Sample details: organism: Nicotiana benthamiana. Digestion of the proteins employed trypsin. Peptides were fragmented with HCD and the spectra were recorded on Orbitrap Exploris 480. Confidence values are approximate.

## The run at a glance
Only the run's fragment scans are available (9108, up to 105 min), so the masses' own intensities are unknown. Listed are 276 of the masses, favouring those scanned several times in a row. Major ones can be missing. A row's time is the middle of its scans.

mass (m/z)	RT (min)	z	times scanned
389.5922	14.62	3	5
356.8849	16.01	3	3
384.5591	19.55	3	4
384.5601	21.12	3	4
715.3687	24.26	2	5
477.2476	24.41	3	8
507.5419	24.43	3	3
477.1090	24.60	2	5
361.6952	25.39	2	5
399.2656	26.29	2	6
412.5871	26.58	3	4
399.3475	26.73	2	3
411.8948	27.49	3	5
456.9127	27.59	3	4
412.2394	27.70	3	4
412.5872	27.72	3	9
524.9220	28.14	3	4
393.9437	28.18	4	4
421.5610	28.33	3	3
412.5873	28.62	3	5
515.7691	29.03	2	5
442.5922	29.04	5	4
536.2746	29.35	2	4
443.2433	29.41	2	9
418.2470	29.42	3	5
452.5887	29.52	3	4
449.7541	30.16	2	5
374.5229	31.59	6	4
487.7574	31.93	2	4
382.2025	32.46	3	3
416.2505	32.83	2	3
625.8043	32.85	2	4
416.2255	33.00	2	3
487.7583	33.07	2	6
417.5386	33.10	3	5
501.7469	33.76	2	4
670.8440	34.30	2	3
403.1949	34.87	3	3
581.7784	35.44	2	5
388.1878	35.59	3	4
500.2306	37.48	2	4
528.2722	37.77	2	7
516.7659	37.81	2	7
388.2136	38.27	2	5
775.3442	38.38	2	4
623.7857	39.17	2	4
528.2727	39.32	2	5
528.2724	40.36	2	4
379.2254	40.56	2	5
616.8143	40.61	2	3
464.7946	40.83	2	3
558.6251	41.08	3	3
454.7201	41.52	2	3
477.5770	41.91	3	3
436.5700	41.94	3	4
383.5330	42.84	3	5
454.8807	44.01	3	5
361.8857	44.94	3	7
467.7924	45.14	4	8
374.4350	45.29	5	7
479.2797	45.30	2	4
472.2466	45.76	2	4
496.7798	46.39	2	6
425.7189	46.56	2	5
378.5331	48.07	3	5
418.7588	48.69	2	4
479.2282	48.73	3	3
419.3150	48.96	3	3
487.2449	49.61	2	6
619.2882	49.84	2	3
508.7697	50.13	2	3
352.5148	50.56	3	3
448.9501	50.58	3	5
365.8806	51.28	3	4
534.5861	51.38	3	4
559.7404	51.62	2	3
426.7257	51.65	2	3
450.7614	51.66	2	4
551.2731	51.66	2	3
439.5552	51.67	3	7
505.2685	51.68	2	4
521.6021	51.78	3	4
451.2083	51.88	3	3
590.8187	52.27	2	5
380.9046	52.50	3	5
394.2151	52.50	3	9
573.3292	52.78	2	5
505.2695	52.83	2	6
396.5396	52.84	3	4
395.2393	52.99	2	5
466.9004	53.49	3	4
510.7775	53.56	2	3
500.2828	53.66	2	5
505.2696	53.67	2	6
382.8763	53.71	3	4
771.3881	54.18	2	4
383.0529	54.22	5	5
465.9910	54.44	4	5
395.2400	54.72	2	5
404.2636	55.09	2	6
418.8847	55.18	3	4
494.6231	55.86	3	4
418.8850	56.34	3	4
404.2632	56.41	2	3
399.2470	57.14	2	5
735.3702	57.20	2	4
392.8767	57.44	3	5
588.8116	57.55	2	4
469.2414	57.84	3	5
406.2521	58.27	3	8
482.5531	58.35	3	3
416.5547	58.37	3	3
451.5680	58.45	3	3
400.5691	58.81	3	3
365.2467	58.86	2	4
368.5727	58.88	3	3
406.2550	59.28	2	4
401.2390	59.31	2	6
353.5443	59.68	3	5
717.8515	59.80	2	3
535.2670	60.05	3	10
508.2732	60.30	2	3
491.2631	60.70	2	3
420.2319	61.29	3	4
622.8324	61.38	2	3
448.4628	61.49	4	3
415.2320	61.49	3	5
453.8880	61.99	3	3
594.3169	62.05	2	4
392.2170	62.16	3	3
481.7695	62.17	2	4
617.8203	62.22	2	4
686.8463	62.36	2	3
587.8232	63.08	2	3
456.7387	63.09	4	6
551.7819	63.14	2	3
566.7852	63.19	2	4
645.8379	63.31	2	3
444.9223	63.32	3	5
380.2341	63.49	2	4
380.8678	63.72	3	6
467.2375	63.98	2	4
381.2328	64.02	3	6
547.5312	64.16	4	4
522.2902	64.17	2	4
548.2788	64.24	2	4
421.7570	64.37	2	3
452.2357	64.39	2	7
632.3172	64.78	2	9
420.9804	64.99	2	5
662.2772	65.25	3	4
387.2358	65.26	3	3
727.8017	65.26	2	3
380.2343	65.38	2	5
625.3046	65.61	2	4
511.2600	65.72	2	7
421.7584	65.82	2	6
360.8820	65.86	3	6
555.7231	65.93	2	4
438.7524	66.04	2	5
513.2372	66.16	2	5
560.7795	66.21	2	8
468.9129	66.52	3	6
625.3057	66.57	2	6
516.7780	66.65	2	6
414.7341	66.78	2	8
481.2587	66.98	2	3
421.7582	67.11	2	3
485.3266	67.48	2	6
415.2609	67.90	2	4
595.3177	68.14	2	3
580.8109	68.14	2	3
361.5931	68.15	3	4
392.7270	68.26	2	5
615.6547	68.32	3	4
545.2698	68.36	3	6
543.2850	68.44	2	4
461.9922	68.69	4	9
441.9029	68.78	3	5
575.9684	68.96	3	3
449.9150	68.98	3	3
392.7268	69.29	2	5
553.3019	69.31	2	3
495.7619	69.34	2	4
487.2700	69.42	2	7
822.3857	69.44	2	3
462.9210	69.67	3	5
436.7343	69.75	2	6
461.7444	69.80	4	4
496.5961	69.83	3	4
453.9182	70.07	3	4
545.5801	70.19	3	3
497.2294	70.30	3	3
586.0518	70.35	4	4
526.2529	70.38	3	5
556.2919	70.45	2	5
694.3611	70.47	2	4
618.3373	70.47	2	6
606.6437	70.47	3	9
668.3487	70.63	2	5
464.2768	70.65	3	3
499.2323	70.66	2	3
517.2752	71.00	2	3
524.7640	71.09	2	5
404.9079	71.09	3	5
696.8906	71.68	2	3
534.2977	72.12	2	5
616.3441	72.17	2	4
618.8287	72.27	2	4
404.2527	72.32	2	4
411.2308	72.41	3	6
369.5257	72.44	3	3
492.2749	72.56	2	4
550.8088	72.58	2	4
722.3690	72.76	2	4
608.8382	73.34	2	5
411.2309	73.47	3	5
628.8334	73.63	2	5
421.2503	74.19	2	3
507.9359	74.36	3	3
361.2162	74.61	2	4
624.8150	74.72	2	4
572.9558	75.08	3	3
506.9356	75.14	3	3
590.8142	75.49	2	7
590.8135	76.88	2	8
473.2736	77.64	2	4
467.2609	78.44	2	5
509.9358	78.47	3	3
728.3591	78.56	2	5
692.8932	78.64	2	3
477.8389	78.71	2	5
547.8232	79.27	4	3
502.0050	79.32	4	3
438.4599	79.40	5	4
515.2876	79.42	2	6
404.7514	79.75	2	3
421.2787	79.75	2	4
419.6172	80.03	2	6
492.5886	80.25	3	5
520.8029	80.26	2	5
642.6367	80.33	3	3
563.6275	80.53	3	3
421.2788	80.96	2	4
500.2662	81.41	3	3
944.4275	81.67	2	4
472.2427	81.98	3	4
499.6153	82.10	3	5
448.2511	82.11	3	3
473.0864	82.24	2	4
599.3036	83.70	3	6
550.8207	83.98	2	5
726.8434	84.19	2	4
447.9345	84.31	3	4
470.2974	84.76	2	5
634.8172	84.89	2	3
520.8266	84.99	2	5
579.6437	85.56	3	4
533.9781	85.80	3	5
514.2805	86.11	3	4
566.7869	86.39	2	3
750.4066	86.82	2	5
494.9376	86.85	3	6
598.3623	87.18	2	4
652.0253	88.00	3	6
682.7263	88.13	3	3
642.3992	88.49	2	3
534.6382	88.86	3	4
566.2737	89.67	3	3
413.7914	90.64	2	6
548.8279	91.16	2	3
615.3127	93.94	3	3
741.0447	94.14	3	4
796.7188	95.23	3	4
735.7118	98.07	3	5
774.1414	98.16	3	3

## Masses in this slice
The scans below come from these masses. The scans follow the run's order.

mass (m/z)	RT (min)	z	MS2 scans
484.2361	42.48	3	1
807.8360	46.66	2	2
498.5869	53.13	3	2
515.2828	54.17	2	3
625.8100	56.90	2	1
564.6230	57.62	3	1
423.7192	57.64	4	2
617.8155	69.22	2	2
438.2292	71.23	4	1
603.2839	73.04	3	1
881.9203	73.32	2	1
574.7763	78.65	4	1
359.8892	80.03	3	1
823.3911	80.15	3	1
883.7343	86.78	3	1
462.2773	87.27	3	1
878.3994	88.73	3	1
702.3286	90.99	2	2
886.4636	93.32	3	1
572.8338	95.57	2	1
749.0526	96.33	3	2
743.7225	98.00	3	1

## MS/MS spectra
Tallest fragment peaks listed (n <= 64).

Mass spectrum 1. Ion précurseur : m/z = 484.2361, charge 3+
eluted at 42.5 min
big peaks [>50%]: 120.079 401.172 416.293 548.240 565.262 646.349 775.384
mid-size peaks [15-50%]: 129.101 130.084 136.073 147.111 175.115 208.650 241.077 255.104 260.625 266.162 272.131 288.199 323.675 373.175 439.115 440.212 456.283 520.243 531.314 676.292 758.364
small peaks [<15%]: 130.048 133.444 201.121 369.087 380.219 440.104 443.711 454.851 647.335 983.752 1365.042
Peak annotations: 147.111 y1, 416.293 y3, 208.650 y3++, 531.314 y4, 266.162 y4++, 646.349 y5, 323.675 y5++, 775.384 y6, 272.131 b2, 401.172 b3, 548.240 b4, 676.292 b5, 129.101 y1-H2O, 130.084 y1-NH3, 758.364 y6-NH3, 443.711 y7-NH3++, 255.104 b2-NH3, 373.175 a3, 520.243 a4, 120.079 F immonium
Possible identities: {"DREFQEDDLRK": 0.99}

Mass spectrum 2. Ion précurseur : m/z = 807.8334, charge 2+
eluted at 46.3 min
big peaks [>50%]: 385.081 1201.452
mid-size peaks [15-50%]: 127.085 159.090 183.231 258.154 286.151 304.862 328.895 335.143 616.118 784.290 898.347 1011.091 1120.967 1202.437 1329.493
Peak annotations: 335.143 y2, 784.290 y6, 898.347 y7, 1201.452 y10, 1329.493 y11, 286.151 b2, 258.154 a2, 159.090 W immonium
Possible identities: {"VWQSSENGNYDC[Carbamidomethyl]R": 0.90}

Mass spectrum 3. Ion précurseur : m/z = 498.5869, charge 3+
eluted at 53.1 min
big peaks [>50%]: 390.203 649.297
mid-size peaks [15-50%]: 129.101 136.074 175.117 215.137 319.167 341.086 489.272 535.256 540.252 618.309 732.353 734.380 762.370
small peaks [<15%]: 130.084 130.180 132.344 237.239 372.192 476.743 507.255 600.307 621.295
Peak annotations: 175.117 y1, 319.167 y3, 390.203 y4, 489.272 y5, 618.309 y6, 732.353 y7, 372.192 b4, 535.256 b5, 649.297 b6, 762.370 b7, 600.307 y6-H2O, 734.380 a7, 136.074 Y immonium
Possible identities: {"RTGGYNINEVAGSR": 0.99}

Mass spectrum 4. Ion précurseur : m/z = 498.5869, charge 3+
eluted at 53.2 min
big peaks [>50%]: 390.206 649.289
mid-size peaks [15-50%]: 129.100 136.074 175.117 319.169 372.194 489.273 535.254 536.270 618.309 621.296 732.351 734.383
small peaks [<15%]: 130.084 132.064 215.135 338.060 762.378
The same precursor as scan 3 and at about the same time. Shared peaks include that scan's b6, b7, y1, y3, y4, y5, y6 and y7.
Peak annotations: 175.117 y1, 319.169 y3, 390.206 y4, 489.273 y5, 618.309 y6, 732.351 y7, 372.194 b4, 535.254 b5, 649.289 b6, 762.378 b7, 734.383 a7, 136.074 Y immonium
Possible identities: {"RTGGYNINEVAGSR": 0.99}

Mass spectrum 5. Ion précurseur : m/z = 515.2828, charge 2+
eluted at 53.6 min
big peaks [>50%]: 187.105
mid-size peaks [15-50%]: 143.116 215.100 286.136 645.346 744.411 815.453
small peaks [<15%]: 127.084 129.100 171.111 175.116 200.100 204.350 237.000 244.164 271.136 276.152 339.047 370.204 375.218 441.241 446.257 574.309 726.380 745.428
Peak annotations: 276.152 y2, 375.218 y3, 446.257 y4, 574.309 y5, 645.346 y6, 744.411 y7, 815.453 y8, 215.100 b2, 286.136 b3, 129.100 y1-H2O, 187.105 a2, 143.116 internal-VA-CO, 171.111 internal-VA, 200.100 internal-AQ, 271.136 internal-AQA, 370.204 internal-AVAQ
Possible identities: {"DVAVAQAVEK": 0.99}

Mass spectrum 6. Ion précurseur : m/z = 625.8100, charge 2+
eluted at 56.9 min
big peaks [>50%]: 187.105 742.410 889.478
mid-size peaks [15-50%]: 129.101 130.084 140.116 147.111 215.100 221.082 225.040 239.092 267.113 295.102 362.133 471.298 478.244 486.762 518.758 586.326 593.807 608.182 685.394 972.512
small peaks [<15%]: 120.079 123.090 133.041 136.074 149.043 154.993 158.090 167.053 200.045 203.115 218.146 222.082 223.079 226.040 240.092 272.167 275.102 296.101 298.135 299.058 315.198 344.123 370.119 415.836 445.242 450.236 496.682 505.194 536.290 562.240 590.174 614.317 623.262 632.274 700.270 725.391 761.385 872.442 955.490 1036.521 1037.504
Peak annotations: 147.111 y1, 218.146 y2, 315.198 y3, 471.298 y4, 586.326 y5, 685.394 y6, 742.410 y7, 889.478 y8, 445.242 y8++, 1036.521 y9, 518.758 y9++, 215.100 b2, 362.133 b3, 129.101 y1-H2O, 130.084 y1-NH3, 725.391 y7-NH3, 972.512 y9-CH4SO, 486.762 y9-CH4SO++, 298.135 b3-CH4SO, 344.123 b3-H2O, 187.105 a2, 593.807 precursor-CH4SO++, 120.079 F immonium
Possible identities: {"DVM[Oxidation]FGVDRPAK": 0.90}

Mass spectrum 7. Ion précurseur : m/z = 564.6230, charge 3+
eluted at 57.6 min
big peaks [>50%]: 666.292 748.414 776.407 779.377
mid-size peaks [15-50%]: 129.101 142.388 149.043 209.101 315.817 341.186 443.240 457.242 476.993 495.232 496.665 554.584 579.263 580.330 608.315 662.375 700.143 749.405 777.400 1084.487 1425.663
Peak annotations: 579.263 y4, 666.292 y5, 779.377 y6, 495.232 b4, 608.315 b5, 776.407 b7, 457.242 b8++, 748.414 a7
Possible identities: {"RHSNIPAHISPC[Carbamidomethyl]FR": 0.90}

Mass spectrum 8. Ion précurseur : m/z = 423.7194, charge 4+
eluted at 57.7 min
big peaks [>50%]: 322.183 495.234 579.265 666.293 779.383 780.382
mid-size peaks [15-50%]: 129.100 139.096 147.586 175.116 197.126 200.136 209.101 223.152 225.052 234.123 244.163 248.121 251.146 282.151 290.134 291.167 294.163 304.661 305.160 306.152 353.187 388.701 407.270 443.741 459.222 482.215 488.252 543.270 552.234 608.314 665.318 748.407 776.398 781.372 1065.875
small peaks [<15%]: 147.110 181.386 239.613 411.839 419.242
Same neutral mass as scan 7, in a different charge state and at about the same time. Recurring here: scan 7's b4, b5, b7, y4, y5 and y6.
Peak annotations: 175.116 y1, 322.183 y2, 482.215 y3, 579.265 y4, 290.134 y4++, 666.293 y5, 779.383 y6, 306.152 y7+++, 294.163 b2, 147.586 b2++, 495.234 b4, 248.121 b4++, 608.314 b5, 304.661 b5++, 353.187 b6++, 776.398 b7, 388.701 b7++, 305.160 b8+++, 239.613 b4-NH3++, 748.407 a7, 209.101 internal-AH, 223.152 internal-HI-CO, 251.146 internal-HI
Possible identities: {"RHSNIPAHISPC[Carbamidomethyl]FR": 0.99}

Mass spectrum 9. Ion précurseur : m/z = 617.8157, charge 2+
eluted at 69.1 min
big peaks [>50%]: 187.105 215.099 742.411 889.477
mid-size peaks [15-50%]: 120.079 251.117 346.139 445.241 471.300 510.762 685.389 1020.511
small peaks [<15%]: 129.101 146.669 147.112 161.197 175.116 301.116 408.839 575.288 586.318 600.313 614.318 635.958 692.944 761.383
Against scan 6, this peptide measures about 15.99 Da lighter. Recurring here: scan 6's b2, y1, y4, y5, y6, y7, y8 and y8++. Moved by the same mass, divided by the ion's charge: that scan's b3 to 346.139, y9 to 1020.511, y9++ to 510.762.
Peak annotations: 147.112 y1, 471.300 y4, 586.318 y5, 685.389 y6, 742.411 y7, 889.477 y8, 445.241 y8++, 1020.511 y9, 510.762 y9++, 215.099 b2, 346.139 b3, 129.101 y1-H2O, 187.105 a2, 120.079 F immonium
Possible identities: {"DVMFGVDRPAK": 0.99}

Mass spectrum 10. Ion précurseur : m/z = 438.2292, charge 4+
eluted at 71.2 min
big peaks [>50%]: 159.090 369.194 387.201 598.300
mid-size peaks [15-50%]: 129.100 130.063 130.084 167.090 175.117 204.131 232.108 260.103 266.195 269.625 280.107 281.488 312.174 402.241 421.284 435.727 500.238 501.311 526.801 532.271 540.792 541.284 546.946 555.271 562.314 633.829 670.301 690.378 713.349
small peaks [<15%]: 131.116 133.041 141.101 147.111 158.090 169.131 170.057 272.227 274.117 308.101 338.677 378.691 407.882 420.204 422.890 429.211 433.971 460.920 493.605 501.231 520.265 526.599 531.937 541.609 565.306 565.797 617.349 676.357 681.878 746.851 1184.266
Peak annotations: 175.117 y1, 312.174 y2, 369.194 y3, 555.271 y4, 670.301 y5, 338.677 b5++, 387.201 b6++, 435.727 b7++, 540.792 b9++, 598.300 b10++, 158.090 y1-NH3, 269.625 y4-NH3++, 378.691 b6-NH3++, 433.971 precursor-NH3++++, 159.090 W immonium
Possible identities: {"SRFERPPPLDWGHR": 0.99}

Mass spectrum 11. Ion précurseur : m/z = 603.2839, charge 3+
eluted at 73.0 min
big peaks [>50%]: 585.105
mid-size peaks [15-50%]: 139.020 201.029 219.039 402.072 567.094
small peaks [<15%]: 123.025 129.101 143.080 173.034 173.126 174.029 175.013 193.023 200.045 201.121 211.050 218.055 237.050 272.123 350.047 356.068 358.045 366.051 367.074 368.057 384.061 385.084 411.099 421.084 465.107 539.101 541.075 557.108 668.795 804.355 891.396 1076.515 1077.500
Peak annotations: 891.396 y7, 1076.515 y9, 668.795 y11++, 804.355 y14++, 201.121 b2, 173.126 a2
Possible identities: {"SIAAEMEGKTEEEVER": 0.90}

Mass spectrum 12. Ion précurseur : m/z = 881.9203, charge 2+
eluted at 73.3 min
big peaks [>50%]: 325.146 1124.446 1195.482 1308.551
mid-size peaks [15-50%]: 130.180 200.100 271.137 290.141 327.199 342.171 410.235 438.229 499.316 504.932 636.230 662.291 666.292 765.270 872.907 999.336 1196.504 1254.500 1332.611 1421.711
Peak annotations: 666.292 y6, 1124.446 y10, 1195.482 y11, 200.100 b2, 271.137 b3, 342.171 b4, 325.146 b4-NH3, 438.229 b5-NH3, 872.907 precursor-H2O++, 327.199 internal-AAAL
Possible identities: {"QAAALLADEDVDETSSK": 0.90}

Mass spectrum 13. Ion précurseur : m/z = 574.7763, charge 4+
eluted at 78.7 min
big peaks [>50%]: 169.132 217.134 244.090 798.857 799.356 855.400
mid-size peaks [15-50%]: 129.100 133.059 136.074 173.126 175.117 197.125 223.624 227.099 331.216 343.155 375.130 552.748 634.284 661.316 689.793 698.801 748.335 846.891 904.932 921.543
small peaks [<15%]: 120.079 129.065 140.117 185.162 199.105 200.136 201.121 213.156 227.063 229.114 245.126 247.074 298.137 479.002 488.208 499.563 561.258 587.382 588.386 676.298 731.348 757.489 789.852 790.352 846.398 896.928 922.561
Peak annotations: 175.117 y1, 331.216 y2, 223.624 y3++, 676.298 y5, 552.748 y9++, 634.284 y10++, 698.801 y11++, 748.335 y12++, 798.857 y13++, 855.400 y14++, 904.932 y15++, 245.126 b2, 488.208 b4, 689.793 y11-H2O++, 789.852 y13-H2O++, 846.398 y14-H2O++, 846.891 y14-NH3++, 217.134 a2, 173.126 internal-TV-CO, 185.162 internal-VI-CO, 201.121 internal-TV, 213.156 internal-VI, 229.114 internal-VE, 244.090 internal-DQ, 247.074 internal-MD, 343.155 internal-DQV, 375.130 internal-MDQ, 136.074 Y immonium, 790.352 y13-H2O++ M+1, 799.356 y13++ M+1
Possible identities: {"LMDQVITVEYANKDDDDRR": 0.99}

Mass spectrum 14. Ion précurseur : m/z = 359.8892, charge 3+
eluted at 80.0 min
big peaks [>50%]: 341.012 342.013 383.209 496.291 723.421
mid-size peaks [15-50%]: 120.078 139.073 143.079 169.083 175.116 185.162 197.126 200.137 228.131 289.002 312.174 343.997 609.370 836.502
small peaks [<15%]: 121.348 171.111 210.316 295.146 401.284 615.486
Peak annotations: 175.116 y1, 312.174 y2, 383.209 y3, 496.291 y4, 609.370 y5, 723.421 y6, 836.502 y7, 143.079 b2, 295.146 y2-NH3, 171.111 internal-AV, 200.137 internal-IN-CO, 228.131 internal-IN
Possible identities: {"AAVINILAHR": 0.99}

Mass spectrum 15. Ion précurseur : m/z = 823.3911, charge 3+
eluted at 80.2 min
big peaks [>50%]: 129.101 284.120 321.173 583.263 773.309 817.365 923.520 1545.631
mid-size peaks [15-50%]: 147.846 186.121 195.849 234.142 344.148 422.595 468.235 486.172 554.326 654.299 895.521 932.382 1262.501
Peak annotations: 234.142 y2, 321.173 y3, 468.235 y4, 583.263 y5, 654.299 y6, 817.365 y7, 932.382 y8, 1262.501 y11, 1545.631 y14, 773.309 y14++, 186.121 b2, 554.326 b6, 923.520 b9, 129.101 y1-H2O, 895.521 a9, 284.120 internal-PGE
Possible identities: {"GKAPISQQLPGESDQDYADFSSK": 0.90}

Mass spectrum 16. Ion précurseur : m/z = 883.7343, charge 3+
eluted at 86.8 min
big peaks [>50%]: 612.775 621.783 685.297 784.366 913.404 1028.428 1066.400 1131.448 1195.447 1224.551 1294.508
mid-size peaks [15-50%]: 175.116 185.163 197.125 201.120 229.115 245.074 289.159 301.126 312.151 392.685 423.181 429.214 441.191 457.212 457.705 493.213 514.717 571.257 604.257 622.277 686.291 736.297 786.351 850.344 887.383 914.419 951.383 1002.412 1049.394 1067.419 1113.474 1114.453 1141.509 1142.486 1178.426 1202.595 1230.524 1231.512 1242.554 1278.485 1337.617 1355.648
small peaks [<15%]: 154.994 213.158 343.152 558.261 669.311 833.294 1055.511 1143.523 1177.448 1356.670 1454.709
Peak annotations: 175.116 y1, 289.159 y2, 493.213 y4, 736.297 y6, 850.344 y7, 951.383 y8, 1066.400 y9, 1195.447 y10, 1294.508 y11, 301.126 b2, 457.212 b4, 571.257 b5, 685.297 b6, 343.152 b6++, 784.366 b7, 392.685 b7++, 913.404 b8, 1028.428 b9, 514.717 b9++, 1141.509 b10, 1242.554 b11, 621.783 b11++, 1355.648 b12, 1454.709 b13, 429.214 y4-CH4SO, 887.383 y8-CH4SO, 1002.412 y9-CH4SO, 1049.394 y9-NH3, 1131.448 y10-CH4SO, 1177.448 y10-H2O, 1178.426 y10-NH3, 1230.524 y11-CH4SO, 1224.551 b11-H2O, 612.775 b11-H2O++, 1337.617 b12-H2O, 669.311 b12-H2O++, 185.163 internal-LV-CO, 201.120 internal-VE-CO, 213.158 internal-LV, 229.115 internal-VE, 245.074 internal-ED
Possible identities: {"HYGVNNVEDLTLVEDTNNEGM[Oxidation]NR": 0.99}

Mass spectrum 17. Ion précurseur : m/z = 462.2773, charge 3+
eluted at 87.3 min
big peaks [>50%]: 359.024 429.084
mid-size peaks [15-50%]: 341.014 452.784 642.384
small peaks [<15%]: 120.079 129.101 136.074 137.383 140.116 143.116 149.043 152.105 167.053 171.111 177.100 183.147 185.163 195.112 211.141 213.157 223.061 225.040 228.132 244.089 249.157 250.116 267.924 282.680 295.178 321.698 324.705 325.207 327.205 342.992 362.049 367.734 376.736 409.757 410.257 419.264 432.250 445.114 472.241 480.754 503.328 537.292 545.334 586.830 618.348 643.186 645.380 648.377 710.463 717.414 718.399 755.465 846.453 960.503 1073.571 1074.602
Peak annotations: 503.328 y4, 618.348 y5, 717.414 y6, 846.453 y7, 960.503 y8, 480.754 y8++, 1073.571 y9, 537.292 y9++, 586.830 y10++, 213.157 b2, 472.241 y8-NH3++, 185.163 a2
Possible identities: {"VLVLNEVDKLSR": 0.90}

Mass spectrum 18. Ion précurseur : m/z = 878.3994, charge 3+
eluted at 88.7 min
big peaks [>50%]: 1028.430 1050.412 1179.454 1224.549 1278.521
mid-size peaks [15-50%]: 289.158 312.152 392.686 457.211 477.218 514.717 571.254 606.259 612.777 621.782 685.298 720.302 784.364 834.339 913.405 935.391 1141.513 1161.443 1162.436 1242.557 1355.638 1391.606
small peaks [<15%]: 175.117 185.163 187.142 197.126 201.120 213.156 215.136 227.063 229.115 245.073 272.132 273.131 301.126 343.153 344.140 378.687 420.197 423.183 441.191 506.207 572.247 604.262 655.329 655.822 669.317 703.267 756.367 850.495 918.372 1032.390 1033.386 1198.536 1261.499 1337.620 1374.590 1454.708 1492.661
Compared with scan 16, the neutral mass is about 16.00 Da lighter. Recurring here: scan 16's b9++, b10, b11, b11++, b12, b13, y1 and y2. Moved by the same mass: scan 16's y4 to 477.218, y6 to 720.302, y7 to 834.339, y8 to 935.391, y9 to 1050.412.
Peak annotations: 175.117 y1, 289.158 y2, 420.197 y3, 477.218 y4, 606.259 y5, 720.302 y6, 834.339 y7, 935.391 y8, 1050.412 y9, 1179.454 y10, 1278.521 y11, 1391.606 y12, 1492.661 y13, 301.126 b2, 457.211 b4, 571.254 b5, 685.298 b6, 343.153 b6++, 784.364 b7, 392.686 b7++, 913.405 b8, 1028.430 b9, 514.717 b9++, 1141.513 b10, 1242.557 b11, 621.782 b11++, 1355.638 b12, 1454.708 b13, 272.132 y2-NH3, 703.267 y6-NH3, 918.372 y8-NH3, 1033.386 y9-NH3, 1161.443 y10-H2O, 1162.436 y10-NH3, 1261.499 y11-NH3, 1374.590 y12-NH3, 506.207 b9-NH3++, 1224.549 b11-H2O, 612.777 b11-H2O++, 1337.620 b12-H2O, 669.317 b12-H2O++, 273.131 a2, 756.367 a7, 185.163 internal-LV-CO, 187.142 internal-LT-CO, 197.126 internal-LT-H2O, 201.120 internal-VE-CO, 213.156 internal-LV, 215.136 internal-LT, 227.063 internal-ED-H2O, 229.115 internal-VE, 245.073 internal-ED, 344.140 internal-VED
Possible identities: {"HYGVNNVEDLTLVEDTNNEGMNR": 0.99}

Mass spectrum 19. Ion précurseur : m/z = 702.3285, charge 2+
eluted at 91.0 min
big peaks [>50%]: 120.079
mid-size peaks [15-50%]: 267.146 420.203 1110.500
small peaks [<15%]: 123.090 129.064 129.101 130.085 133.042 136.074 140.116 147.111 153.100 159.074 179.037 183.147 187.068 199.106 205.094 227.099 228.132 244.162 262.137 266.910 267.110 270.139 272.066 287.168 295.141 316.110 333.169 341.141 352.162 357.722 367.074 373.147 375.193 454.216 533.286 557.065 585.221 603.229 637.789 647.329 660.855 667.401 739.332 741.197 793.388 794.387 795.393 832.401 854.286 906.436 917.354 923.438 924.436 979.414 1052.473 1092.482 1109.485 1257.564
Peak annotations: 147.111 y1, 262.137 y2, 333.169 y3, 420.203 y4, 533.286 y5, 647.329 y6, 794.387 y7, 923.438 y8, 1052.473 y9, 295.141 b2, 352.162 b3, 129.101 y1-H2O, 130.085 y1-NH3, 1092.482 y10-NH3, 267.146 a2, 159.074 internal-SA, 187.068 internal-GE, 205.094 internal-FG, 228.132 internal-NI, 316.110 internal-GEE, 120.079 F immonium
Possible identities: {"FFGEEFNISADK": 0.99}

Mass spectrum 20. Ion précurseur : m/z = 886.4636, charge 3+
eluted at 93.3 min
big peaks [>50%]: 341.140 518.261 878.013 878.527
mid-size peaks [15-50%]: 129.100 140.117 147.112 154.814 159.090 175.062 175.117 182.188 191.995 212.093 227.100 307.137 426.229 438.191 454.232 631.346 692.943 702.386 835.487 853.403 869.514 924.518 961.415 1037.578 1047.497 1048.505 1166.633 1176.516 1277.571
Peak annotations: 175.117 y1, 518.261 y4, 631.346 y5, 702.386 y6, 1047.497 y9, 1176.516 y10, 1277.571 y11, 924.518 b9, 1037.578 b10, 1166.633 b11, 1048.505 y9 M+1
Possible identities: {"IRPGISNSVIETLTEC[Carbamidomethyl]NAALSQQR": 0.90}

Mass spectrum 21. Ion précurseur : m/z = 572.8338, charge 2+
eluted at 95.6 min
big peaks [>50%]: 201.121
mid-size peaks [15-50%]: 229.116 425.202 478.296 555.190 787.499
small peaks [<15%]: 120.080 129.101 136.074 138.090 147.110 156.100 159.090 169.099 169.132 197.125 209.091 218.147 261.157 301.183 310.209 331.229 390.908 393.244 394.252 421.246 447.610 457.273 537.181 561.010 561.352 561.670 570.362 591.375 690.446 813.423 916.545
Peak annotations: 147.110 y1, 218.147 y2, 331.229 y3, 478.296 y4, 591.375 y5, 690.446 y6, 787.499 y7, 394.252 y7++, 916.545 y8, 229.116 b2, 129.101 y1-H2O, 201.121 a2, 169.132 internal-PV-CO, 197.125 internal-PV, 261.157 internal-IF, 310.209 internal-PVI, 457.273 internal-PVIF, 120.080 F immonium
Possible identities: {"DIEPVIFLAK": 0.99}

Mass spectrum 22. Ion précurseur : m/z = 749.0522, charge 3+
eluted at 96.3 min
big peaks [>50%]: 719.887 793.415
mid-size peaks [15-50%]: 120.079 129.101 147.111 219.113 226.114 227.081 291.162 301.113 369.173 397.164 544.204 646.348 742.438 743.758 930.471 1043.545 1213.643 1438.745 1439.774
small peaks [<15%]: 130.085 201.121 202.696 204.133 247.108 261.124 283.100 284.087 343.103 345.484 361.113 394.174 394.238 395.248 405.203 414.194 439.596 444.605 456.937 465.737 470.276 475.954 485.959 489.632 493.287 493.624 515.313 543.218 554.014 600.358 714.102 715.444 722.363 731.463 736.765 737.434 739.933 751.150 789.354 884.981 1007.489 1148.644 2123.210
Peak annotations: 147.111 y1, 204.133 y2, 291.162 y3, 405.203 y4, 646.348 y6, 793.415 y7, 930.471 y8, 465.737 y8++, 1043.545 y9, 1213.643 y11, 1438.745 y13, 719.887 y13++, 301.113 b3, 414.194 b4, 129.101 y1-H2O, 130.085 y1-NH3, 283.100 b3-H2O, 284.087 b3-NH3, 397.164 b4-NH3, 543.218 b5-H2O, 544.204 b5-NH3, 789.354 b7-H2O, 219.113 internal-M[Oxidation]V-CO, 226.114 internal-PQ, 247.108 internal-M[Oxidation]V, 261.124 internal-IM[Oxidation], 394.174 internal-M[Oxidation]VF, 120.079 F immonium
Possible identities: {"QGDIM[Oxidation]VFPQGLLHFQINSGK": 0.99}

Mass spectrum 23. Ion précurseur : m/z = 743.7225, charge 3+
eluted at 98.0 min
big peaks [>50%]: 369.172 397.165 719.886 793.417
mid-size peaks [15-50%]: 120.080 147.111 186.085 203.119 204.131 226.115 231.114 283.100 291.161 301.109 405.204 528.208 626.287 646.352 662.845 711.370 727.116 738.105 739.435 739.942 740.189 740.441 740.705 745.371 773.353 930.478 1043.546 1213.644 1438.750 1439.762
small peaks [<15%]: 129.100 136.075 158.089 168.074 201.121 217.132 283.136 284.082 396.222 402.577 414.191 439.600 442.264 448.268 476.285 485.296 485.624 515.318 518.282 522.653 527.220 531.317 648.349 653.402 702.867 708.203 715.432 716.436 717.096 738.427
Compared with scan 22, this peptide measures about 15.99 Da lighter. The peaks in common include scan 22's y4, y6, y7, y8, y9, y11, y13 and y13++.
Peak annotations: 147.111 y1, 204.131 y2, 291.161 y3, 405.204 y4, 518.282 y5, 646.352 y6, 793.417 y7, 930.478 y8, 1043.546 y9, 1213.644 y11, 1438.750 y13, 719.886 y13++, 186.085 b2, 301.109 b3, 414.191 b4, 129.100 y1-H2O, 662.845 y12-NH3++, 711.370 y13-NH3++, 168.074 b2-H2O, 283.100 b3-H2O, 284.082 b3-NH3, 397.165 b4-NH3, 527.220 b5-H2O, 528.208 b5-NH3, 626.287 b6-H2O, 773.353 b7-H2O, 158.089 a2, 203.119 internal-MV-CO, 226.115 internal-PQ, 231.114 internal-MV, 283.136 internal-PQG, 396.222 internal-PQGL, 120.080 F immonium, 1439.762 y13 M+1
Possible identities: {"QGDIMVFPQGLLHFQINSGK": 0.99}

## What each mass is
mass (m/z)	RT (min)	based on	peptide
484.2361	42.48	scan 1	DREFQEDDLRK
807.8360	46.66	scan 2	VWQSSENGNYDC[Carbamidomethyl]R
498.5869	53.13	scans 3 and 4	RTGGYNINEVAGSR
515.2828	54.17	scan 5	DVAVAQAVEK
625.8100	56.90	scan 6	DVM[Oxidation]FGVDRPAK
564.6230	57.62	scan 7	RHSNIPAHISPC[Carbamidomethyl]FR
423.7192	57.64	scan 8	RHSNIPAHISPC[Carbamidomethyl]FR
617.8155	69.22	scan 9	DVMFGVDRPAK
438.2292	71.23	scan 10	SRFERPPPLDWGHR
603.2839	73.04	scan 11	SIAAEMEGKTEEEVER
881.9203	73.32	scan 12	QAAALLADEDVDETSSK
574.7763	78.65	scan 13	LMDQVITVEYANKDDDDRR
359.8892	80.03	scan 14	AAVINILAHR
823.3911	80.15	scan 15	GKAPISQQLPGESDQDYADFSSK
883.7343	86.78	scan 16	HYGVNNVEDLTLVEDTNNEGM[Oxidation]NR
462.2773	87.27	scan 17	VLVLNEVDKLSR
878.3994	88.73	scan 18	HYGVNNVEDLTLVEDTNNEGMNR
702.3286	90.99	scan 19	FFGEEFNISADK
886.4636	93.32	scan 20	IRPGISNSVIETLTEC[Carbamidomethyl]NAALSQQR
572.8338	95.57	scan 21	DIEPVIFLAK
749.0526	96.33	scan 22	QGDIM[Oxidation]VFPQGLLHFQINSGK
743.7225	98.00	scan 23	QGDIMVFPQGLLHFQINSGK